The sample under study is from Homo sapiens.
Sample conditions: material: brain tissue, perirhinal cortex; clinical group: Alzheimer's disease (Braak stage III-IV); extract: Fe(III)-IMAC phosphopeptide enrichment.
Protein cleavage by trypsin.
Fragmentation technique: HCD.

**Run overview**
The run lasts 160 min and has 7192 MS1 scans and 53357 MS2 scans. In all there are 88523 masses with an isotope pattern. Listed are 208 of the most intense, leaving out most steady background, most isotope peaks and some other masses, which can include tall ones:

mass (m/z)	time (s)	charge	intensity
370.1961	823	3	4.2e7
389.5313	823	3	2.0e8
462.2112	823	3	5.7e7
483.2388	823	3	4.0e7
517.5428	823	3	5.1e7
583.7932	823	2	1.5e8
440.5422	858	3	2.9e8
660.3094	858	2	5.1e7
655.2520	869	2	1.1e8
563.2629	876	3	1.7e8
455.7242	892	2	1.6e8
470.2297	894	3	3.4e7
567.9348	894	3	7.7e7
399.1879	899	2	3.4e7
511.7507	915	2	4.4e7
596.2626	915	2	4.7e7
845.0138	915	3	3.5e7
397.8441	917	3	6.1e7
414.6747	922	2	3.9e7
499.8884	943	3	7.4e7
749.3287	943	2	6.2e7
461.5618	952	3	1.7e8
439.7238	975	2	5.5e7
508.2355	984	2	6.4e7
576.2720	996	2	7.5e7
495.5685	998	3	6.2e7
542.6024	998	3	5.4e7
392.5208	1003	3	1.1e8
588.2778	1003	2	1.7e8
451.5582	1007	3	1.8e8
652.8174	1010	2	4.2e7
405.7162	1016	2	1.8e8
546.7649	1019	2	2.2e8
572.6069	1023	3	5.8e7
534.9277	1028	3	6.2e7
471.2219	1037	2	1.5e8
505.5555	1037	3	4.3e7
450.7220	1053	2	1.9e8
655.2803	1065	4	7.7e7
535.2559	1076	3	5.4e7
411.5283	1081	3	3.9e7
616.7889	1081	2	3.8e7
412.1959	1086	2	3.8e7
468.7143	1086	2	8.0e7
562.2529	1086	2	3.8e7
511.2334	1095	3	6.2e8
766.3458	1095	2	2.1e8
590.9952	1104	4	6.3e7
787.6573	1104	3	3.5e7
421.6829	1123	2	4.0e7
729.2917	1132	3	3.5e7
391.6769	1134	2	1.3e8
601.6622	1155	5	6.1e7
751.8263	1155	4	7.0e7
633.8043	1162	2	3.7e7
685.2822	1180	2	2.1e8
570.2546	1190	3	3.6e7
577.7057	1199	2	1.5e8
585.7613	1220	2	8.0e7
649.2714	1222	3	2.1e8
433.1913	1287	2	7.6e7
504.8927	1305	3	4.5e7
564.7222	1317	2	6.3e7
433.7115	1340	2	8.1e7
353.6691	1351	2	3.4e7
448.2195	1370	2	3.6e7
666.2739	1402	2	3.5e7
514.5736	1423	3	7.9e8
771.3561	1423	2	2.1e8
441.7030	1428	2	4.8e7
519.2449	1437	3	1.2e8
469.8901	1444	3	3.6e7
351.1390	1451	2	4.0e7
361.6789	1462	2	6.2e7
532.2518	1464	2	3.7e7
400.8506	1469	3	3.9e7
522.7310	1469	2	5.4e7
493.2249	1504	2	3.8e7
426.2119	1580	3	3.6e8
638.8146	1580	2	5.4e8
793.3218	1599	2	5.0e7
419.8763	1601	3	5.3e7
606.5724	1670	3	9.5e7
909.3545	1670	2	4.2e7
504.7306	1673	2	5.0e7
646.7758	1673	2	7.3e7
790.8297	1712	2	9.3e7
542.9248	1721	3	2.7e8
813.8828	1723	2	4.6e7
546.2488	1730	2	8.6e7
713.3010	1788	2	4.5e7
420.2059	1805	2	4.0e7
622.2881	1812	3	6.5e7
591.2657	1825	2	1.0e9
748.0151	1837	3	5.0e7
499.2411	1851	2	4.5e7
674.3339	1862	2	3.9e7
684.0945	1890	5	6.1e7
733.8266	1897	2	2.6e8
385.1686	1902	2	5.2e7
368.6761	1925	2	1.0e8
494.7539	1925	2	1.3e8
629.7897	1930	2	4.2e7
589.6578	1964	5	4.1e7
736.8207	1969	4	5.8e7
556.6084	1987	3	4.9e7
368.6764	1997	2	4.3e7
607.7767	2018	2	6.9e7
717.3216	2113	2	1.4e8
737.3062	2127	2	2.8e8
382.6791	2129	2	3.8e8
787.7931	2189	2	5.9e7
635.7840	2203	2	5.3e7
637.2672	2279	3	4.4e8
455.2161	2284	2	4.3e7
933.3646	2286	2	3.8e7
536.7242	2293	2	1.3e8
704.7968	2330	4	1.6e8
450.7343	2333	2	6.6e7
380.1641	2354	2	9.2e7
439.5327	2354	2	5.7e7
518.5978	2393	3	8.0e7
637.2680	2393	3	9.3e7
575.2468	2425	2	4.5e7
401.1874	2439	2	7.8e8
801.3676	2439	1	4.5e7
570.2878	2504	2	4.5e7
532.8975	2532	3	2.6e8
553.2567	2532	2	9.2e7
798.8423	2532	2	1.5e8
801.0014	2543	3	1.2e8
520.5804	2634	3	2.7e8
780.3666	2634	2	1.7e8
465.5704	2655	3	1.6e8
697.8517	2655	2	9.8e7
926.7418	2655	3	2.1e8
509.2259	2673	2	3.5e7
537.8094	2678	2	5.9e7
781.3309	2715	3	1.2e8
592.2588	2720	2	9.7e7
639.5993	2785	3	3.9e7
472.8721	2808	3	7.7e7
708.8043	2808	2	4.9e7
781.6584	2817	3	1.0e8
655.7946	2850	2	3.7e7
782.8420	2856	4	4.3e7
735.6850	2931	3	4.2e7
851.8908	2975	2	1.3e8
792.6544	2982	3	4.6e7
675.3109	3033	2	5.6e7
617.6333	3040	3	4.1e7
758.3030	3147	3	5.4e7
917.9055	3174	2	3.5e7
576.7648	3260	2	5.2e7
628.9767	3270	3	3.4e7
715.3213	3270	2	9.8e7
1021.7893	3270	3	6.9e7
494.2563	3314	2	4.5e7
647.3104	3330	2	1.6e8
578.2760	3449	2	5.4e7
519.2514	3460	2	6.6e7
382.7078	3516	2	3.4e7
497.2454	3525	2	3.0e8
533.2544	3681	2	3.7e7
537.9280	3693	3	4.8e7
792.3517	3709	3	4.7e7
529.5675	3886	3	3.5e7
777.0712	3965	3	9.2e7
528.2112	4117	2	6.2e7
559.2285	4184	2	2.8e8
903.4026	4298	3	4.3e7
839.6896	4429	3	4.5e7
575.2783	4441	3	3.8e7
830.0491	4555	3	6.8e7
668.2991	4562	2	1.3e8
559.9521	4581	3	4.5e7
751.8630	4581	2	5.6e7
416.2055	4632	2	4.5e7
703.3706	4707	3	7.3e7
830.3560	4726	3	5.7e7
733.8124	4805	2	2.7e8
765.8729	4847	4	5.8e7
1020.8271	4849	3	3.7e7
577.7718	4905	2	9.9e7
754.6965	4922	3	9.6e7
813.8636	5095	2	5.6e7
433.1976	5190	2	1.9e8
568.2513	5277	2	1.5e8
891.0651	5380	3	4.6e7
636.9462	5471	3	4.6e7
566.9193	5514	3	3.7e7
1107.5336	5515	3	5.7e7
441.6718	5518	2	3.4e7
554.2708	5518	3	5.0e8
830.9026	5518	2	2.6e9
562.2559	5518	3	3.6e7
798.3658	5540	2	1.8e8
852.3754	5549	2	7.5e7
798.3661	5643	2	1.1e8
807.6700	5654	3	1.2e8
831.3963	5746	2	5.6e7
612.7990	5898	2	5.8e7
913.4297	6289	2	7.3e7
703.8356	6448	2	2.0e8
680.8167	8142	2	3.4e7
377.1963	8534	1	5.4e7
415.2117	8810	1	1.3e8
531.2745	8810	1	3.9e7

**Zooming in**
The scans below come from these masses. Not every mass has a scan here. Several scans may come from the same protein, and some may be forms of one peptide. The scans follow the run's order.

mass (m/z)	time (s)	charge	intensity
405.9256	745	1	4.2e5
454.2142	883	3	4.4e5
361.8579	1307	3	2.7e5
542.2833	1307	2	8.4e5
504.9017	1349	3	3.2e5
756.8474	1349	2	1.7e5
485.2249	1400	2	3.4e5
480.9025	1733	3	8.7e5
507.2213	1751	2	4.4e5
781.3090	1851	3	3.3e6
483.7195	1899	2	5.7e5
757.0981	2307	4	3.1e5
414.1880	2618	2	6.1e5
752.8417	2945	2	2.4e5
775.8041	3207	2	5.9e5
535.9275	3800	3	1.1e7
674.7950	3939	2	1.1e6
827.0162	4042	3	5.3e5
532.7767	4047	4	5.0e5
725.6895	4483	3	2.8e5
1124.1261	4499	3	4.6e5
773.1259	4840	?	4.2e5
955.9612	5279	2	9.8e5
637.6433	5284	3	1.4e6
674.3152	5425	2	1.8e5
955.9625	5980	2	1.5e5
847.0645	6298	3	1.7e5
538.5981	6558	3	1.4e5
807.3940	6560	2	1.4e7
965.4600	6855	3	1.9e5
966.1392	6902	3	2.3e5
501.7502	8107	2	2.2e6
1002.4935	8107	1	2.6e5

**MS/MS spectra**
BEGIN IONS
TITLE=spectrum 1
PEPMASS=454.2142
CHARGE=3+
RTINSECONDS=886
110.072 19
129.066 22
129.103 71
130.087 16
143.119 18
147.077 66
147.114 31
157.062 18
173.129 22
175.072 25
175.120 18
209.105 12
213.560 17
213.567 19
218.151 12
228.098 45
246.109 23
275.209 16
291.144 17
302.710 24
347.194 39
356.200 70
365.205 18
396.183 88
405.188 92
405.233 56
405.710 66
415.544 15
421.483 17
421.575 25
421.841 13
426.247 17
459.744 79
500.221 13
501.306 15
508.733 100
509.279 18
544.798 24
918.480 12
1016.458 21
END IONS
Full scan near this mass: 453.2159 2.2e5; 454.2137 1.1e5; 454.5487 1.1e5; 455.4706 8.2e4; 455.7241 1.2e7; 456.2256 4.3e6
Best candidate: SSAVPNHS[Phospho]PEKK
Assignment confidence: secure
Close rivals: none
Source protein: ADP-ribosylation factor GTPase-activating protein 2 (ARFGAP2, Q8N6H7)
Annotation:
y8++: 508.733
y8-H3PO4++: 459.744
y1-H2O: 129.103
a2: 147.077
b3-H2O: 228.098
y1: 147.114
b2: 175.072
y10-H3PO4++: 544.798
b3: 246.109
y8: 1016.458
H immonium: 110.072
y9-H3PO4++: 509.279
b2-H2O: 157.062
y1-NH3: 130.087
y2: 275.209
y4: 501.306
y8-NH3++: 500.221
y8-H3PO4: 918.480

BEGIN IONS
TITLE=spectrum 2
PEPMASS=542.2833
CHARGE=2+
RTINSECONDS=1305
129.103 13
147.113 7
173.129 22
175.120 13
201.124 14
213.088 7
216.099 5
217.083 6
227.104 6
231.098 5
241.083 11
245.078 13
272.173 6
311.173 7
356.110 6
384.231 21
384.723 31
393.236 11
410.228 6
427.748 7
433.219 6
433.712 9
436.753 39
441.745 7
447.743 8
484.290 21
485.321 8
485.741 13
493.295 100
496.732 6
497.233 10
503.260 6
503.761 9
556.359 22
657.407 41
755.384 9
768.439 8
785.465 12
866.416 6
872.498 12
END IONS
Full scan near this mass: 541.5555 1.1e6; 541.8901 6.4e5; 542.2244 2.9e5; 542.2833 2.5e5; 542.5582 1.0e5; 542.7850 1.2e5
Best candidate: LSQTAS[Phospho]LKR
Assignment confidence: secure
Close rivals: none
Source protein: Exocyst complex component 2 (EXOC2, Q96KP1)
Annotation:
p-H3PO4++: 493.295
y6-H3PO4: 657.407
y8-H3PO4++: 436.753
y5-H3PO4: 556.359
a2: 173.129
b2: 201.124
y8++: 485.741
y1: 175.120
y7-H3PO4: 785.465
y8-H3PO4: 872.498
y7-H3PO4++: 393.236
y7-NH3++: 433.712
y6: 755.384
y4-H3PO4: 485.321
b3-H2O: 311.173
y7-H2O++: 433.219
y7-NH3: 866.416
internal-SQ: 216.099

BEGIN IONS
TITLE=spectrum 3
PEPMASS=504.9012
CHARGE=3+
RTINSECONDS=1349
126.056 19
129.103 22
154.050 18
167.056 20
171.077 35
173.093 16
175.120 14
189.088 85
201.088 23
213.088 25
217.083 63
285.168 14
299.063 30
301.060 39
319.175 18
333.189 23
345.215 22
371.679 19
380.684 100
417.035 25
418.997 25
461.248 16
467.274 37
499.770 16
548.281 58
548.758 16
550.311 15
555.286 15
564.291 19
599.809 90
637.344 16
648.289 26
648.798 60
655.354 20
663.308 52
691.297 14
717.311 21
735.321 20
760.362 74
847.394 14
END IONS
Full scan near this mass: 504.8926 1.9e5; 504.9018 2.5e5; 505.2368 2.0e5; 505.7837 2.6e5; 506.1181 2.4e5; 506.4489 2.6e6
Best candidate: RQS[Phospho]LTSPDSQSAR
Assignment confidence: secure
Close rivals: none
Source protein: Probable E3 ubiquitin-protein ligase HERC1 (HERC1, Q15751)
Annotation:
y7++: 380.684
y7: 760.362
y5: 548.281
y6: 663.308
b4-H3PO4: 467.274
b5-H2O: 648.289
y3: 333.189
b6-H3PO4: 655.354
b6-H2O: 735.321
y7-H2O++: 371.679
y4: 461.248
b2: 285.168
y1: 175.120
y8: 847.394

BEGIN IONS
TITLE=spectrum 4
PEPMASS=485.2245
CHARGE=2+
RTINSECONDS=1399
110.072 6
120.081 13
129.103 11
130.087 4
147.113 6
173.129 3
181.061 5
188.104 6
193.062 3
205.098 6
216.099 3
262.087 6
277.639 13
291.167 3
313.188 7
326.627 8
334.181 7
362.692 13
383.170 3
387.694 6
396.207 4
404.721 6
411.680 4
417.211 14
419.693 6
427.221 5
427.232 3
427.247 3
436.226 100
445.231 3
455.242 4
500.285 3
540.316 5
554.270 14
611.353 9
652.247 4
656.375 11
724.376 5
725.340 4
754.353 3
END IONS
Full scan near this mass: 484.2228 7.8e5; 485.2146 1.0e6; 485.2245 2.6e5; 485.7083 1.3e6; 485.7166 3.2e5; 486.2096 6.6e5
Best candidate: NTGVS[Phospho]VGQK
Assignment confidence: probable
Close rivals: none
Source protein: Opioid-binding protein/cell adhesion molecule (OPCML, Q14982)
Annotation:
y7-H3PO4: 656.375
y1-H2O: 129.103
y1: 147.113
y8-NH3++: 419.693
a2: 188.104
y1-NH3: 130.087
b2: 216.099
y5-H3PO4: 500.285
y7: 754.353

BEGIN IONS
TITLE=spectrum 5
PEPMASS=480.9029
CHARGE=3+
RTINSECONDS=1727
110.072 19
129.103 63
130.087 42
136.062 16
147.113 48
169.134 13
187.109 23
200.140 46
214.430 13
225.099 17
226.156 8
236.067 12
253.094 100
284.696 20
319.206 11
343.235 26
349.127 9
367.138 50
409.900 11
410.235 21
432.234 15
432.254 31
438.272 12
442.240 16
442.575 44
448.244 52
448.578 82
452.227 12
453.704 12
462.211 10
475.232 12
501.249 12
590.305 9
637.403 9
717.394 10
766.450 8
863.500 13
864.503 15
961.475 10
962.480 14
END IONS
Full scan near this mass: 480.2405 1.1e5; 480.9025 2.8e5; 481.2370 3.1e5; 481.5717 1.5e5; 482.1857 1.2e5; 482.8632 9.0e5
Best candidate: DHNIPES[Phospho]PKPVK
Assignment confidence: secure
Close rivals: none
Source protein: Isoform 5 of Myosin-10 (MYH10, P35580-5)
Annotation:
b2: 253.094
p-H3PO4+++ isotope: 448.578
y1-H2O: 129.103
p-H3PO4+++: 448.244
b3: 367.138
y1: 147.113
y1-NH3: 130.087
y8-H3PO4++: 432.254
y3: 343.235
y5++: 284.696
H immonium: 110.072
a2: 225.099
y8-H3PO4: 863.500
p-NH3+++: 475.232
y6-H3PO4++: 319.206
b4-H2O: 462.211
y8: 961.475
y6-H3PO4: 637.403
b3-H2O: 349.127
internal-PK: 226.156
y7-H3PO4: 766.450

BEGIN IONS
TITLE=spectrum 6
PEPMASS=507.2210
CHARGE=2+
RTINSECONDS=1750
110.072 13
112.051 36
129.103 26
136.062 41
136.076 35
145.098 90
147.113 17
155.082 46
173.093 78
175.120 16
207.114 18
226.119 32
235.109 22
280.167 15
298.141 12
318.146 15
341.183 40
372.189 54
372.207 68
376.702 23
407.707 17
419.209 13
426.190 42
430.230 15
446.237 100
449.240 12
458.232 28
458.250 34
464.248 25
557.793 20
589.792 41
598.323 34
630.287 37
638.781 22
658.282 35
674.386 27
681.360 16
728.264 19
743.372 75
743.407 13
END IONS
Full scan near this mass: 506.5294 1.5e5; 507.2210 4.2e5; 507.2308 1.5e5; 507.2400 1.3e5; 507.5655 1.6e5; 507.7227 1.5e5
Best candidate: TALS[Phospho]DPSSR
Assignment confidence: secure
Close rivals: none
Source protein: Probable E3 ubiquitin-protein ligase HERC1 (HERC1, Q15751)
Annotation:
y4: 446.237
a2: 145.098
b2: 173.093
y7-H3PO4: 743.372
y7-H3PO4++: 372.189
b2-H2O: 155.082
y6-H3PO4: 630.287
p-H3PO4++: 458.232
y6: 728.264
y8-H3PO4++: 407.707
y1: 175.120

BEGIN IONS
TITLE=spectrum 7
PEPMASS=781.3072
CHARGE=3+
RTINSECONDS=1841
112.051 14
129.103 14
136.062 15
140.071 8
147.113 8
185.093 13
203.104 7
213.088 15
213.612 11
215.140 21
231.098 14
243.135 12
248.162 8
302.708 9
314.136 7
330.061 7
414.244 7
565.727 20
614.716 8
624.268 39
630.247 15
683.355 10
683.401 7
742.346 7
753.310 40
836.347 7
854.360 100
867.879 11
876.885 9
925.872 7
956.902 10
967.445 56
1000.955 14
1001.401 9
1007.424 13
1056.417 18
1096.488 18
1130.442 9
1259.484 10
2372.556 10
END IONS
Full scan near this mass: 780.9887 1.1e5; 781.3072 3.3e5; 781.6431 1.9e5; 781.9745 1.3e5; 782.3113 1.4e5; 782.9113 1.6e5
Best candidate: ETTC[Carbamidomethyl]SKES[Phospho]NEELTESC[Carbamidomethyl]ETK
Assignment confidence: uncertain
Close rivals: ETTC[Carbamidomethyl]S[Phospho]KESNEELTESC[Carbamidomethyl]ETK (uncertain)
Too few site-determining ions to place the modification firmly.
Source protein: Kininogen-1 (KNG1, P01042)
Annotation for the first candidate:
y7: 854.360
y8: 967.445
y6: 753.310
y5: 624.268
internal-LT: 215.140
y17++: 1056.417
y9: 1096.488
b2-H2O: 213.088
b2: 231.098
y1-H2O: 129.103
y17-H3PO4++: 1007.424
internal-EL: 243.135
y16-H3PO4++: 956.902
y15-H3PO4++: 876.885
b10-H2O++: 614.716
y1: 147.113
y2: 248.162
y15++: 925.872
b7: 836.347
a2: 203.104
b3-H2O: 314.136

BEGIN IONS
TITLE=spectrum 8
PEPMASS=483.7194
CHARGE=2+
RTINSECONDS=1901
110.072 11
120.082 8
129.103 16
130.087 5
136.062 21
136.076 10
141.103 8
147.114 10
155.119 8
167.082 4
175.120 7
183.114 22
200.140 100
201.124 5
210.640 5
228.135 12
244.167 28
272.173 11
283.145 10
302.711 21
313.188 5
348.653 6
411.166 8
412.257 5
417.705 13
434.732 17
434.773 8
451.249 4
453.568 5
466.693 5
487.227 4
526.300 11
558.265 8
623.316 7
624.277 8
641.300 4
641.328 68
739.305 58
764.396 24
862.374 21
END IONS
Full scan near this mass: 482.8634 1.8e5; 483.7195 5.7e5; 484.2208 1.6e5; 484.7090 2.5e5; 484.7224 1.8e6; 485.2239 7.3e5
Best candidate: NLDNVS[Phospho]PK
Assignment confidence: secure
Close rivals: none
Source protein: Double-stranded RNA-specific editase 1 (ADARB1, P78563)
Annotation:
a2: 200.140
y6-H3PO4: 641.328
y6: 739.305
y2: 244.167
p-H3PO4++: 434.732
y1-H2O: 129.103
b2: 228.135
y5-H3PO4: 526.300
y1: 147.114
y3: 411.166
y5: 624.277
y1-NH3: 130.087
y3-H3PO4: 313.188
y4-H3PO4: 412.257

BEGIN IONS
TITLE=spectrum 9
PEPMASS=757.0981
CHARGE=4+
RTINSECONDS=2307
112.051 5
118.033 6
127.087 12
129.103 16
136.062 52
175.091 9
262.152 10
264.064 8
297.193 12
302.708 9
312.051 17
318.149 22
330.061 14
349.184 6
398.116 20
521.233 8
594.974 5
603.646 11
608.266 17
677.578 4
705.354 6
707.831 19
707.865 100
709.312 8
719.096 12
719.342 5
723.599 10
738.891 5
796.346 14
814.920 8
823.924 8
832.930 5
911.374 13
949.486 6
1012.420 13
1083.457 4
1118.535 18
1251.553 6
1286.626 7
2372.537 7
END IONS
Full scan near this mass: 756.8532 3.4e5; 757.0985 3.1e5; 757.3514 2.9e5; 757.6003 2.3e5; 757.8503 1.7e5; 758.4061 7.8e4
Best candidate: QEKPAEKPAETPVATS[Phospho]PTATDSTSGDSSR
Assignment confidence: favoured
Close rivals: QEKPAEKPAETPVAT[Phospho]SPTATDSTSGDSSR (outside chance); QEKPAEKPAETPVATSPT[Phospho]ATDSTSGDSSR (outside chance); QEKPAEKPAET[Phospho]PVATSPTATDSTSGDSSR (outside chance)
Too few site-determining ions to place the modification firmly.
Source protein: UV excision repair protein RAD23 homolog B (RAD23B, P54727)
Annotation for the first candidate:
y6: 608.266
y8: 796.346
y9: 911.374
y10: 1012.420
y2: 262.152
b16-H3PO4++: 823.924
y5: 521.233
y7: 709.312
y3: 349.184
b14++: 738.891
y11: 1083.457

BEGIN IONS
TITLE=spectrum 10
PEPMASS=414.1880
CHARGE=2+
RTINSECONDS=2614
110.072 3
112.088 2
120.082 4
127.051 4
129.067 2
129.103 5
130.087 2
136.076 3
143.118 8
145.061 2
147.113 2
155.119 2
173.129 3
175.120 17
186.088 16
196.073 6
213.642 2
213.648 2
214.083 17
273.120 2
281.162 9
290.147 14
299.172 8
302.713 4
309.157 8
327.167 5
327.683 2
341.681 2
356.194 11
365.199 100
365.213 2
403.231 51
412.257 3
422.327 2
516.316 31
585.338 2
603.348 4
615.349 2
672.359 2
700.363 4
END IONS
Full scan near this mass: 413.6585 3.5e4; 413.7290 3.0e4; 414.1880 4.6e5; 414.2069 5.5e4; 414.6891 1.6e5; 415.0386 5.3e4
Best candidate: GS[Phospho]SLLDR
Assignment confidence: favoured
Close rivals: GS[Phospho]SILDR (outside chance)
I/L variants: identical fragment masses.
Source protein: Tetratricopeptide repeat protein 7B (TTC7B, Q86TV6) (or a close relative)
Annotation for the first candidate:
p-H3PO4++: 365.199
y3: 403.231
y4: 516.316
b3-H3PO4: 214.083
y1: 175.120
y2: 290.147
b4-H3PO4: 327.167
y5: 603.348
b2-H3PO4: 127.051
y2-NH3: 273.120
y5-H2O: 585.338
R-NH3 immonium: 112.088

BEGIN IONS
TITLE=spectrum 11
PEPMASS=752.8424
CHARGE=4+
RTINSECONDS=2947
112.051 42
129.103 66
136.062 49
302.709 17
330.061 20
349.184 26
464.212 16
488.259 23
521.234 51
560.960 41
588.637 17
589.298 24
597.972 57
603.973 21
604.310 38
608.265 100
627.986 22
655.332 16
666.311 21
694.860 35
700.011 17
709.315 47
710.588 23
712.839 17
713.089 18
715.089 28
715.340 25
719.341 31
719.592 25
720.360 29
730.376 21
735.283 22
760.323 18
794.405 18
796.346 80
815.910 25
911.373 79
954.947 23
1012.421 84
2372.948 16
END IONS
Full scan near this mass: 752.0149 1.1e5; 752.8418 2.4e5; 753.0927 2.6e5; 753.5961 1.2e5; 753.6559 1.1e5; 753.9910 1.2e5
Best candidate: [Gln->pyro-Glu]-QEKPAEKPAETPVATS[Phospho]PTATDSTSGDSSR
Assignment confidence: favoured
Close rivals: [Gln->pyro-Glu]-QEKPAEKPAETPVATSPT[Phospho]ATDSTSGDSSR (outside chance); [Gln->pyro-Glu]-QEKPAEKPAETPVAT[Phospho]SPTATDSTSGDSSR (outside chance)
Too few site-determining ions to place the modification firmly.
Source protein: UV excision repair protein RAD23 homolog B (RAD23B, P54727)
Annotation for the first candidate:
y6: 608.265
y10: 1012.421
y8: 796.346
y9: 911.373
y5: 521.234
y7: 709.315
b13++: 694.860
y3: 349.184
b18-NH3++: 954.947
b6: 666.311
b14++: 730.376
b7: 794.405
y4: 464.212

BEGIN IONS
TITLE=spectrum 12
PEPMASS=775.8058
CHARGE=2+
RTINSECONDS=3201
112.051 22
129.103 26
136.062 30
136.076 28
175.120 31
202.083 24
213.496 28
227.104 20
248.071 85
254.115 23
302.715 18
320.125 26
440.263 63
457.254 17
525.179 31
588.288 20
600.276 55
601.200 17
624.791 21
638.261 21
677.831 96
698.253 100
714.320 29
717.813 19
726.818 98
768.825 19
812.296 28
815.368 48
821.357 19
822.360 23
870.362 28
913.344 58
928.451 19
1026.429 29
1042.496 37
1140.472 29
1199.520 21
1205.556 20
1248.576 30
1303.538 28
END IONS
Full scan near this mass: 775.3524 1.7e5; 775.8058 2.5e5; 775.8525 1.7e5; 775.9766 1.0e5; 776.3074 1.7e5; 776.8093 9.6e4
Best candidate: SC[Carbamidomethyl]YNLTNPSDS[Phospho]GR
Assignment confidence: favoured
Close rivals: SC[Carbamidomethyl]YNLTNPS[Phospho]DSGR (outside chance)
Too few site-determining ions to place the modification firmly.
Source protein: Tetratricopeptide repeat protein 7B (TTC7B, Q86TV6)
Annotation for the first candidate:
y6: 698.253
p-H3PO4++: 726.818
b2: 248.071
y8: 913.344
y6-H3PO4: 600.276
y8-H3PO4: 815.368
y10-H3PO4: 1042.496
y1: 175.120
b4: 525.179
y7-H3PO4: 714.320
y10: 1140.472
y9: 1026.429
Y immonium: 136.076
y11: 1303.538
y7: 812.296
b5: 638.261
y11-H3PO4: 1205.556
y9-H3PO4: 928.451
y5: 601.200

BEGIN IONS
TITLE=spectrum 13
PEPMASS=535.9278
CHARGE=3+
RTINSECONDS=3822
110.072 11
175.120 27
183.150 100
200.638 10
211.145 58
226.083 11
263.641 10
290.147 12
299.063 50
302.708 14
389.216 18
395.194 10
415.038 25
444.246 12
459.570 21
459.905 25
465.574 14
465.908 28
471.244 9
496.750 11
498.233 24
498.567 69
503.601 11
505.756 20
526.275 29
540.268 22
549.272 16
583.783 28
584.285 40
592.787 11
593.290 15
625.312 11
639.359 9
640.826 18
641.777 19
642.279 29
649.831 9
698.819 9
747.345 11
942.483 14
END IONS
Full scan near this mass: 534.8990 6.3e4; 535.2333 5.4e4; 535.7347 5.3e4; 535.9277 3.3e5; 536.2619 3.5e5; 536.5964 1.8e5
Best candidate: LPISSS[Phospho]TSNLHVDR
Assignment confidence: favoured
Close rivals: LPISSSTS[Phospho]NLHVDR (outside chance); LPISS[Phospho]STSNLHVDR (outside chance); LPISSST[Phospho]SNLHVDR (outside chance)
Too few site-determining ions to place the modification firmly.
Source protein: Tetratricopeptide repeat protein 7B (TTC7B, Q86TV6)
Annotation for the first candidate:
a2: 183.150
b2: 211.145
y4: 526.275
y11++ isotope: 642.279
y1: 175.120
y13+++: 498.233
y9-H3PO4++: 505.756
y11++: 641.777
y3: 389.216
y10-H3PO4++: 549.272
y11-H3PO4++ isotope: 593.290
y2: 290.147
y11-H3PO4++: 592.787
H immonium: 110.072
y4++: 263.641
y5: 639.359
y8++: 471.244

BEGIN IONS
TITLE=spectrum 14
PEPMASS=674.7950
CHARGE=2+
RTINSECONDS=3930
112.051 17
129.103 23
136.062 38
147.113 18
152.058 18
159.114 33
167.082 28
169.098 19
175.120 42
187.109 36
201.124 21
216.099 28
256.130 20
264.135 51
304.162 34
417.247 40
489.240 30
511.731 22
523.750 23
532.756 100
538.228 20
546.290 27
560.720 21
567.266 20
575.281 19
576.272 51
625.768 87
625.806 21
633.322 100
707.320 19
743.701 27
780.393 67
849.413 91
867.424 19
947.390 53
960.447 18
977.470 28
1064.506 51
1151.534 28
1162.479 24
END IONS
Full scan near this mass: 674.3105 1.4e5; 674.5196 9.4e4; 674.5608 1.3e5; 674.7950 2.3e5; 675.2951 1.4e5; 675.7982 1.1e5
Best candidate: VSSQS[Phospho]FSEIER
Assignment confidence: secure
Close rivals: none
Source protein: ADP-ribosylation factor GTPase-activating protein 2 (ARFGAP2, Q8N6H7)
Annotation:
y5: 633.322
y9-H3PO4++: 532.756
y7-H3PO4: 849.413
y6: 780.393
y7: 947.390
y10-H3PO4++: 576.272
y9-H3PO4: 1064.506
y1: 175.120
y3: 417.247
b2: 187.109
y2: 304.162
a2: 159.114
y8-H3PO4++: 489.240
internal-SQ: 216.099
y10-H3PO4: 1151.534
y8-H3PO4: 977.470
y4: 546.290
y9: 1162.479
p-H3PO4++: 625.806
b3-H2O: 256.130
y8++: 538.228
b2-H2O: 169.098

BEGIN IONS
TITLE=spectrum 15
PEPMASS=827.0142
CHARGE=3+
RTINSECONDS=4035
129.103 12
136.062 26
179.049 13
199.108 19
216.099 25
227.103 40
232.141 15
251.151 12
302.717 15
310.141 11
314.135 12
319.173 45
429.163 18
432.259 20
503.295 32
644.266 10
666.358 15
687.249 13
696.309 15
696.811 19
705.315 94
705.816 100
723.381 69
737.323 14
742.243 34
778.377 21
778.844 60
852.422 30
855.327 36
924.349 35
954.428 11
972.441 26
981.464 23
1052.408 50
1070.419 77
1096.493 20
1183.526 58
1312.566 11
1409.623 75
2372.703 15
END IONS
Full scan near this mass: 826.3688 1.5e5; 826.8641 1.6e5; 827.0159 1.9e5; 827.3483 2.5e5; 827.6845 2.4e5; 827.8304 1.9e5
Best candidate: SRS[Phospho]ESDLSQPESDEEGYALSGR
Assignment confidence: uncertain
Close rivals: SRSES[Phospho]DLSQPESDEEGYALSGR (outside chance); S[Phospho]RSESDLSQPESDEEGYALSGR (outside chance)
Too few site-determining ions to place the modification firmly.
Source protein: Probable E3 ubiquitin-protein ligase HERC1 (HERC1, Q15751)
Annotation for the first candidate:
y13++ isotope: 705.816
y13++: 705.315
b9: 1070.419
y13: 1409.623
y7: 723.381
y11: 1183.526
b9-H2O: 1052.408
y3: 319.173
internal-PE: 227.103
b7: 855.327
b8-H2O: 924.349
b6: 742.243
y5: 503.295
y8: 852.422
b9-H3PO4: 972.441
internal-SQ: 216.099
y9: 981.464
y10: 1096.493
y4: 432.259
y13-H2O++ isotope: 696.811
internal-PE-CO: 199.108
internal-PESD: 429.163
y6: 666.358
y2: 232.141
y13-H2O++: 696.309
internal-PESDEE: 687.249
internal-PES: 314.135
y12: 1312.566
b6-H3PO4: 644.266

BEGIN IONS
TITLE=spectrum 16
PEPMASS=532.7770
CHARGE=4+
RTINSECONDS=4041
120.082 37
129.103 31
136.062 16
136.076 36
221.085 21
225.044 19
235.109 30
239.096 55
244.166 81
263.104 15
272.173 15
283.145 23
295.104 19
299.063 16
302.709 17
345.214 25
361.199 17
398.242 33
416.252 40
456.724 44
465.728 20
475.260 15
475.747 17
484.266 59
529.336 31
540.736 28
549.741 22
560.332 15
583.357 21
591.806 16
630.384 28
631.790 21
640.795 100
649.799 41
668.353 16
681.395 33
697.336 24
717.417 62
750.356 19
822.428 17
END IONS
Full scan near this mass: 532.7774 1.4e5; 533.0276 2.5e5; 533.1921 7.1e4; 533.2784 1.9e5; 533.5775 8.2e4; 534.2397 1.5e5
Best candidate: KHS[Phospho]PQHTTTLSLSTLATPK
Assignment confidence: favoured
Close rivals: KHSPQHT[Phospho]TTLSLSTLATPK (outside chance); KHSPQHTT[Phospho]TLSLSTLATPK (outside chance); KHSPQHTTT[Phospho]LSLSTLATPK (outside chance)
Too few site-determining ions to place the modification firmly.
Source protein: Ephrin-B2 (EFNB2, P52799)
Annotation for the first candidate:
b11-H2O++: 640.795
y2: 244.166
y7: 717.417
b11++: 649.799
y4: 416.252
y4-H2O: 398.242
y1-H2O: 129.103
y5: 529.336
y6: 630.384
b9-H2O++: 540.736
y3: 345.214
b12-H2O++: 697.336
b9++: 549.741

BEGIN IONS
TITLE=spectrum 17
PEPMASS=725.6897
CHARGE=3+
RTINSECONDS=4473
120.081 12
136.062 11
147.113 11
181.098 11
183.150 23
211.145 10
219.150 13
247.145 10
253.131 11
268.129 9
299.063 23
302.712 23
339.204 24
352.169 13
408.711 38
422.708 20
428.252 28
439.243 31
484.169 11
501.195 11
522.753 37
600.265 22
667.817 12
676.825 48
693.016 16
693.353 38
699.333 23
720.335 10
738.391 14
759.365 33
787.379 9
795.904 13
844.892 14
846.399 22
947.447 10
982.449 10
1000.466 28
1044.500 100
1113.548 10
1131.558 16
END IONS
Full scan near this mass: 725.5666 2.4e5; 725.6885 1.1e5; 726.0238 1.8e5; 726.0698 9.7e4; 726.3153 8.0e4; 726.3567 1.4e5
Best candidate: RAQT[Phospho]PPISSLPTSPSDEVGR
Assignment confidence: probable
Close rivals: none
Source protein: Probable E3 ubiquitin-protein ligase HERC1 (HERC1, Q15751)
Annotation:
y10: 1044.500
y10++: 522.753
y7: 759.365
b4-H3PO4: 439.243
b9-H2O: 1000.466
y8: 846.399
b7++: 422.708
b10: 1131.558
b10-H2O: 1113.548
y9: 947.447

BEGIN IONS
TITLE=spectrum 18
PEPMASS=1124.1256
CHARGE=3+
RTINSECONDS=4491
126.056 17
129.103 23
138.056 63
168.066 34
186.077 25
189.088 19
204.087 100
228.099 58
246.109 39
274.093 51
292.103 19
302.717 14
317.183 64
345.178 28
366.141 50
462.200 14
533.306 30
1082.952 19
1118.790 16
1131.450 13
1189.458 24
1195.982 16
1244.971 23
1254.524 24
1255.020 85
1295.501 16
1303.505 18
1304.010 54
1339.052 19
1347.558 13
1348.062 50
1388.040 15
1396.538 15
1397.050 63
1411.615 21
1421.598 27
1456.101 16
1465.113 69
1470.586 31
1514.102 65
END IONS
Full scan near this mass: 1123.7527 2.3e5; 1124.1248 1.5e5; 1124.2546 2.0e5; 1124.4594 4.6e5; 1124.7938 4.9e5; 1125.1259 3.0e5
Best candidate: STGVSFWTQDSDENEQEQQS[Phospho]DTEEGSNKK
Assignment confidence: uncertain
Close rivals: STGVSFWTQDSDENEQEQQSDT[Phospho]EEGSNKK (outside chance); STGVSFWTQDS[Phospho]DENEQEQQSDTEEGSNKK (outside chance)
Too few site-determining ions to place the modification firmly.
Source protein: Protein phosphatase 1 regulatory subunit 12A (PPP1R12A, O14974)
Annotation for the first candidate:
a4: 317.183
b3-H2O: 228.099
b3: 246.109
y5: 533.306
b4: 345.178
y22-H3PO4++: 1254.524
y1-H2O: 129.103
b2: 189.088
y22++: 1303.505
y23++: 1396.538
y23-NH3++: 1388.040
y19++: 1131.450
y23-H3PO4++: 1347.558

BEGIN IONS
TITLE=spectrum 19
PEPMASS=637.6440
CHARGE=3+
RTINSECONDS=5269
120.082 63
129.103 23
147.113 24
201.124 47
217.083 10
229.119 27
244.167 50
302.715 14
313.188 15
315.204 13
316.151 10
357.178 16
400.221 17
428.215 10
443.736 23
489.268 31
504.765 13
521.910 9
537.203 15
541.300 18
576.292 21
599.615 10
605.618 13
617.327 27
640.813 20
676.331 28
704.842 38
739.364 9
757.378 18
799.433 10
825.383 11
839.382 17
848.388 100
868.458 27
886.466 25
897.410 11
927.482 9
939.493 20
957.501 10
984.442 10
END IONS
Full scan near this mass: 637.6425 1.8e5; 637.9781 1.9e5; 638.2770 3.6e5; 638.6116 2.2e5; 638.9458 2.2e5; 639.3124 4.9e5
Best candidate: VEQALSEVASS[Phospho]LQSSAPK
Assignment confidence: secure
Close rivals: none
Source protein: Tetratricopeptide repeat protein 7B (TTC7B, Q86TV6)
Annotation:
y2: 244.167
a2: 201.124
y5: 489.268
b2: 229.119
y6: 617.327
y9-H3PO4: 886.466
y1: 147.113
y9-H3PO4++: 443.736
y1-H2O: 129.103
b5: 541.300
b7: 757.378
y8-H3PO4++: 400.221
b3: 357.178
internal-QAL: 313.188
y3: 315.204
y8: 897.410
y8-H3PO4: 799.433
internal-SEV: 316.151
b4: 428.215
y9: 984.442
y10-H3PO4: 957.501
internal-SE: 217.083
b9: 927.482
b7-H2O: 739.364

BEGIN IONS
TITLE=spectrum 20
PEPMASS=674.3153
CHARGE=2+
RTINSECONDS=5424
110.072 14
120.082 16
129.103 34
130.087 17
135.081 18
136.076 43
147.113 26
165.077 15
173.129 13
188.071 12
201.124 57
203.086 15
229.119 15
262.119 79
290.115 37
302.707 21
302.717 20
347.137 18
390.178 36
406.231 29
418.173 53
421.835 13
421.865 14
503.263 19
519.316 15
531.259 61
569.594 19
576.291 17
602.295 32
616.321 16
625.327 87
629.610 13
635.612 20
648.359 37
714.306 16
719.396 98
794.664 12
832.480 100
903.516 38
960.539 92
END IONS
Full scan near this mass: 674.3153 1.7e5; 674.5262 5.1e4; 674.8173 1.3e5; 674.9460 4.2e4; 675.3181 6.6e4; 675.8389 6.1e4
Best candidate: GS[Phospho]YGALAEITASK
Assignment confidence: secure
Close rivals: none
Source protein: Protein phosphatase 1 regulatory subunit 12A (PPP1R12A, O14974)
Annotation:
y8: 832.480
y7: 719.396
y10: 960.539
p-H3PO4++: 625.327
b6-H3PO4: 531.259
b5-H3PO4: 418.173
Y immonium: 136.076
y9: 903.516
b3-H3PO4: 290.115
y6: 648.359
y1-H2O: 129.103
b7-H3PO4: 602.295
y4: 406.231
y1: 147.113
b4-H3PO4: 347.137
y1-NH3: 130.087
y5: 519.316

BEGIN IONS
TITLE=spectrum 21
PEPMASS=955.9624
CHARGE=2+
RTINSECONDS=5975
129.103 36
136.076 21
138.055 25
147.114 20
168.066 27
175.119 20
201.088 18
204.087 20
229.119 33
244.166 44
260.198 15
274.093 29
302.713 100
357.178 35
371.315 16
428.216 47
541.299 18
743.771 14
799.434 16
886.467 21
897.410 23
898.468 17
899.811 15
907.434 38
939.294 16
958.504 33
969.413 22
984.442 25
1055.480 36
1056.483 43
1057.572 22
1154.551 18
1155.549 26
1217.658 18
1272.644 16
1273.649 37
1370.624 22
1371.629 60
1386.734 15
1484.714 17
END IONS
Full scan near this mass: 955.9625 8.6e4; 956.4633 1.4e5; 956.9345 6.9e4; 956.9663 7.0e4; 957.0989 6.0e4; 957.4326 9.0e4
The same neutral mass as scan 19, at another charge, but 12 min later. A modification may sit on another residue here, which would move the fragments between the two sites. Recurring here: that scan's b2, b3, b4, b5, y1, y2, y8 and y9.
Best candidate: VEQALSEVASSLQS[Phospho]SAPK
Assignment confidence: uncertain
Close rivals: VEQALSEVASSLQSS[Phospho]APK (outside chance)
Too few site-determining ions to place the modification firmly.
Source protein: Tetratricopeptide repeat protein 7B (TTC7B, Q86TV6)
Annotation for the first candidate:
b4: 428.216
y2: 244.166
y10 isotope: 1056.483
y1-H2O: 129.103
y10: 1055.480
b3: 357.178
b2: 229.119
y9: 984.442
y8: 897.410
y13: 1370.624
y9-H3PO4: 886.467
y1: 147.114
y11: 1154.551
b5: 541.299
y13-H3PO4: 1272.644
y8-H3PO4: 799.434

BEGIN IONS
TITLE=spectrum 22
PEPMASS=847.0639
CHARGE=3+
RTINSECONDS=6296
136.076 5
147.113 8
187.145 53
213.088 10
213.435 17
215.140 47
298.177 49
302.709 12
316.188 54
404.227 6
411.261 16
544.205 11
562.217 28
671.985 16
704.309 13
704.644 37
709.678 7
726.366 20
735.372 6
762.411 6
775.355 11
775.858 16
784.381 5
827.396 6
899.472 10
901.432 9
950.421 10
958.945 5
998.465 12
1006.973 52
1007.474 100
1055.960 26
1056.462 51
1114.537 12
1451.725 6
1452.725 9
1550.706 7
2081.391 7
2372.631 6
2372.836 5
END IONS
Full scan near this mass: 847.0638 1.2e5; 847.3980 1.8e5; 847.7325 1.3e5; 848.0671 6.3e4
Best candidate: TITLPDFSDPETGS[Phospho]VHATSVAASR
Assignment confidence: favoured
Close rivals: TITLPDFSDPET[Phospho]GSVHATSVAASR (outside chance)
Too few site-determining ions to place the modification firmly.
Source protein: Tetratricopeptide repeat protein 7B (TTC7B, Q86TV6)
Annotation for the first candidate:
y20-H3PO4++ isotope: 1007.474
b3: 316.188
a2: 187.145
y20-H3PO4++: 1006.973
y20++ isotope: 1056.462
b3-H2O: 298.177
b2: 215.140
internal-PDFSD: 562.217
y20++: 1055.960
y15-H3PO4++: 726.366
b4-H2O: 411.261
y15++ isotope: 775.858
y15++: 775.355
y9: 899.472
internal-PD: 213.088
y15-H3PO4 isotope: 1452.725
y4: 404.227
y15-H3PO4: 1451.725
y17-H3PO4++: 827.396
y8: 762.411

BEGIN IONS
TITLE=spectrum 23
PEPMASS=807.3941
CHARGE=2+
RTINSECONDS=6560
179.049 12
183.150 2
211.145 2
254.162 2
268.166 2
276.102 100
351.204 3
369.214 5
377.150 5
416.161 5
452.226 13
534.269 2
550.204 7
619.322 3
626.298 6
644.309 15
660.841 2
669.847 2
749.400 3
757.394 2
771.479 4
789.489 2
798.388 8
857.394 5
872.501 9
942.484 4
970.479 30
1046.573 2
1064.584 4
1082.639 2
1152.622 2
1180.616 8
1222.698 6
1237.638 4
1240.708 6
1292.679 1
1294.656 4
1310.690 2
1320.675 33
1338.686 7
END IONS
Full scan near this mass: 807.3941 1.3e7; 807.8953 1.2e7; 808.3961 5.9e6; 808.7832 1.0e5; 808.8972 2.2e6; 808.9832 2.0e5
Best candidate: PRES[Phospho]PPLLPLGTPC[Carbamidomethyl]
Assignment confidence: secure
Close rivals: none
Source protein: G-protein coupled receptor 37-like 1 (GPR37L1, O60883)
Annotation:
y2: 276.102
b12-H2O: 1320.675
b8: 970.479
y6: 644.309
b4-H3PO4: 452.226
y1: 179.049
b8-H3PO4: 872.501
p-H2O++: 798.388
b10: 1180.616
b12: 1338.686
b4: 550.204
y6-H2O: 626.298
b12-H3PO4: 1240.708
b7: 857.394
internal-PLGT: 369.214
y4-H2O: 416.161
y3: 377.150
a8: 942.484
b11: 1237.638
y10: 1064.584
b11++: 619.322
b9++: 534.269
y7: 757.394
internal-PLG: 268.166
b10-H3PO4: 1082.639
b12-H2O++: 660.841
b2: 254.162
internal-PL: 211.145
y10-H2O: 1046.573
internal-PL-CO: 183.150
b12++: 669.847
a12: 1310.690
a10: 1152.622

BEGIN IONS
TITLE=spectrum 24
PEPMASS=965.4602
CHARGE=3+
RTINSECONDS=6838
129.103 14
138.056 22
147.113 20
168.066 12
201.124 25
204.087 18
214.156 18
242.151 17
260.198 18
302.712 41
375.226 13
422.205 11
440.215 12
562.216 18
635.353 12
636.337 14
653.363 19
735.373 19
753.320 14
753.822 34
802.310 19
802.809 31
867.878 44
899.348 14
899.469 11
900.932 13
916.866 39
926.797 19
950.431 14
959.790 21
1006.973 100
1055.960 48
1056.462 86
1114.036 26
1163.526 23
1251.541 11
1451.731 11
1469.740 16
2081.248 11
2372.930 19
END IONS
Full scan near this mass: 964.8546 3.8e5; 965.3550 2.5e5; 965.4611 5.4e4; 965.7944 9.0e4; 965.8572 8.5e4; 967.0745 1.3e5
Best candidate: QLNTITLPDFS[Phospho]DPETGSVHATSVAASR
Assignment confidence: uncertain
Close rivals: none
Source protein: Tetratricopeptide repeat protein 7B (TTC7B, Q86TV6), if the peptide is right
Annotation:
y20-H3PO4++: 1006.973
y20++ isotope: 1056.462
y20++: 1055.960
y17-NH3++: 867.878
y22-H3PO4++: 1114.036
p-NH3+++: 959.790
b6-H2O: 653.363
y15++: 735.373
a2: 214.156
b2: 242.151
y15: 1469.740
y18-H3PO4++: 900.932
b4-NH3: 440.215
y9: 899.469
y15-H2O: 1451.731

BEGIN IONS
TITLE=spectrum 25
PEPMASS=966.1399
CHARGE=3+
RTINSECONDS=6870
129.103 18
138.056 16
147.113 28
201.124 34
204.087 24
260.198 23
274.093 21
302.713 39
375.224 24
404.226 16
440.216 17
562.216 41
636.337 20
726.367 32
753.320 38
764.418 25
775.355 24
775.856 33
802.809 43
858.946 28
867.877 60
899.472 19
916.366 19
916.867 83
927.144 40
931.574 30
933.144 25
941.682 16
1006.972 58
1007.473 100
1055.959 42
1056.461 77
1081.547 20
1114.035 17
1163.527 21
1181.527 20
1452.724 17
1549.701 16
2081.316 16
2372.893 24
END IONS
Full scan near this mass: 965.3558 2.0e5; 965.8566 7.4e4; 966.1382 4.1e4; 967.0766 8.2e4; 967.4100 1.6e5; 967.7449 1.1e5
Best candidate: QLNTITLPDFSDPETGS[Phospho]VHATSVAASR picked at isotope +2
Assignment confidence: uncertain
Close rivals: QLNTITLPDFSDPET[Phospho]GSVHATSVAASR picked at isotope +2 (outside chance)
Too few site-determining ions to place the modification firmly.
Source protein: Tetratricopeptide repeat protein 7B (TTC7B, Q86TV6), if the peptide is right
Annotation for the first candidate:
y20-H3PO4++ isotope: 1007.473
y20++ isotope: 1056.461
y17-NH3++: 867.877
y20-H3PO4++: 1006.972
y20++: 1055.959
internal-PDFSD: 562.216
y15++ isotope: 775.856
y15-H3PO4++: 726.367
y15++: 775.355
y9: 899.472
b4-NH3: 440.216
y22-H3PO4++: 1114.035
y4: 404.226
y15: 1549.701

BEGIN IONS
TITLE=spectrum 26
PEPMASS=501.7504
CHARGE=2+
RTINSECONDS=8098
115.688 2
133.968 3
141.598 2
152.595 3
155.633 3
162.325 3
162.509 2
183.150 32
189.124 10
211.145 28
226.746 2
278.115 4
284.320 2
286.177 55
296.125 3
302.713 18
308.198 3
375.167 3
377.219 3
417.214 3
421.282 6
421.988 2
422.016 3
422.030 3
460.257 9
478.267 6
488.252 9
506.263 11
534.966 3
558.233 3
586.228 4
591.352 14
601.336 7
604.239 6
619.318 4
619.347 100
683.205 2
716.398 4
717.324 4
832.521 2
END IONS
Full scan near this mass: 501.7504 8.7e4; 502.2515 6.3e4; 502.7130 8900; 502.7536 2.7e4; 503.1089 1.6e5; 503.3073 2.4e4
Best candidate: ES[Phospho]PPLLPLG
Assignment confidence: secure
Close rivals: none
Source protein: G-protein coupled receptor 37-like 1 (GPR37L1, O60883)
Annotation:
b6-H3PO4: 619.347
y3: 286.177
internal-PL-CO: 183.150
internal-PL: 211.145
b5-H3PO4: 506.263
y2: 189.124
internal-PPLL: 421.282
b5: 604.239
b6: 717.324
b5-H2O: 586.228
b7-H3PO4: 716.398
b3-H3PO4: 296.125
internal-PPL: 308.198

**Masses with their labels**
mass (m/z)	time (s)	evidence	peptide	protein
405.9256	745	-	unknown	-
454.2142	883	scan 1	SSAVPNHS[Phospho]PEKK	ARFGAP2
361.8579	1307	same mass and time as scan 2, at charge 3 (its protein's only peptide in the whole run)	LSQTAS[Phospho]LKR	EXOC2 (rests on one peptide)
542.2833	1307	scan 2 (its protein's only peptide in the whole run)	LSQTAS[Phospho]LKR	EXOC2 (rests on one peptide)
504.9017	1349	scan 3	RQS[Phospho]LTSPDSQSAR	HERC1
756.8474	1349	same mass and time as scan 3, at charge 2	RQS[Phospho]LTSPDSQSAR	HERC1
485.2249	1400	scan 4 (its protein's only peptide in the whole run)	NTGVS[Phospho]VGQK	OPCML (rests on one peptide)
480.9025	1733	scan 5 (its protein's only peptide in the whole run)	DHNIPES[Phospho]PKPVK	MYH10 (rests on one peptide)
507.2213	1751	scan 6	TALS[Phospho]DPSSR	HERC1
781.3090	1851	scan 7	ETTC[Carbamidomethyl]SKES[Phospho]NEELTESC[Carbamidomethyl]ETK (site uncertain)	KNG1
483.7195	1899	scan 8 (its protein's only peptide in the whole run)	NLDNVS[Phospho]PK	ADARB1 (rests on one peptide)
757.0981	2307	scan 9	QEKPAEKPAETPVATS[Phospho]PTATDSTSGDSSR (site uncertain)	RAD23B
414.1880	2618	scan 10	GS[Phospho]SLLDR (I or L uncertain)	TTC7B (or a close relative)
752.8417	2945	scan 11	[Gln->pyro-Glu]-QEKPAEKPAETPVATS[Phospho]PTATDSTSGDSSR (site uncertain)	RAD23B
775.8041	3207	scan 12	SC[Carbamidomethyl]YNLTNPSDS[Phospho]GR (site uncertain)	TTC7B
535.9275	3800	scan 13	LPISSS[Phospho]TSNLHVDR (site uncertain)	TTC7B
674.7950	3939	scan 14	VSSQS[Phospho]FSEIER	ARFGAP2
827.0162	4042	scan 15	SRS[Phospho]ESDLSQPESDEEGYALSGR (site uncertain)	HERC1
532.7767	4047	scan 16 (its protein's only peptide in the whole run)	KHS[Phospho]PQHTTTLSLSTLATPK (site uncertain)	EFNB2 (rests on one peptide)
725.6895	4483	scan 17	RAQT[Phospho]PPISSLPTSPSDEVGR	HERC1
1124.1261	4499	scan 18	STGVSFWTQDSDENEQEQQS[Phospho]DTEEGSNKK (site uncertain)	PPP1R12A
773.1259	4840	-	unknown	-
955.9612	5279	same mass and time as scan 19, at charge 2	VEQALSEVASS[Phospho]LQSSAPK	TTC7B
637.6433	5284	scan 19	VEQALSEVASS[Phospho]LQSSAPK	TTC7B
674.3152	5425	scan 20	GS[Phospho]YGALAEITASK	PPP1R12A
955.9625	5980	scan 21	VEQALSEVASSLQS[Phospho]SAPK (site uncertain)	TTC7B
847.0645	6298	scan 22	TITLPDFSDPETGS[Phospho]VHATSVAASR (site uncertain)	TTC7B
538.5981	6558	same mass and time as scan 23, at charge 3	PRES[Phospho]PPLLPLGTPC[Carbamidomethyl]	GPR37L1
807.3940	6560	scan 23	PRES[Phospho]PPLLPLGTPC[Carbamidomethyl]	GPR37L1
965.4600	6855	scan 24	QLNTITLPDFS[Phospho]DPETGSVHATSVAASR (uncertain)	TTC7B, if the peptide is right
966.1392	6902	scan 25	QLNTITLPDFSDPETGS[Phospho]VHATSVAASR picked at isotope +2 (only a guess)	TTC7B, if the peptide is right
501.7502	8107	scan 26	ES[Phospho]PPLLPLG	GPR37L1
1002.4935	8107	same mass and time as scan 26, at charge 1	ES[Phospho]PPLLPLG	GPR37L1

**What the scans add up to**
- Scans 1 and 14: 2 peptides of ADP-ribosylation factor GTPase-activating protein 2 (ARFGAP2, Q8N6H7). These scans cover residues 139-150 and 236-246 of its 521 residues.
- Scans 3, 6, 15 and 17: 4 peptides of Probable E3 ubiquitin-protein ligase HERC1 (HERC1, Q15751). These scans cover residues 1510-1531, 2698-2730 and 2735-2743 of its 4861 residues.
- Scans 10, 12, 13, 19, 21 and 22: 5 peptides of Tetratricopeptide repeat protein 7B (TTC7B, Q86TV6). These scans cover residues 155-168, 615-634 and 644-685 of its 843 residues. 1 of the peptides could also come from a close relative. Scans 24 and 25 may belong here too.
- Scans 18 and 20: 2 peptides of Protein phosphatase 1 regulatory subunit 12A (PPP1R12A, O14974). These scans cover residues 444-456 and 852-880 of its 1030 residues.
- Scans 23 and 26: 2 peptides of G-protein coupled receptor 37-like 1 (GPR37L1, O60883). These scans cover residues 468-481 of its 481 residues.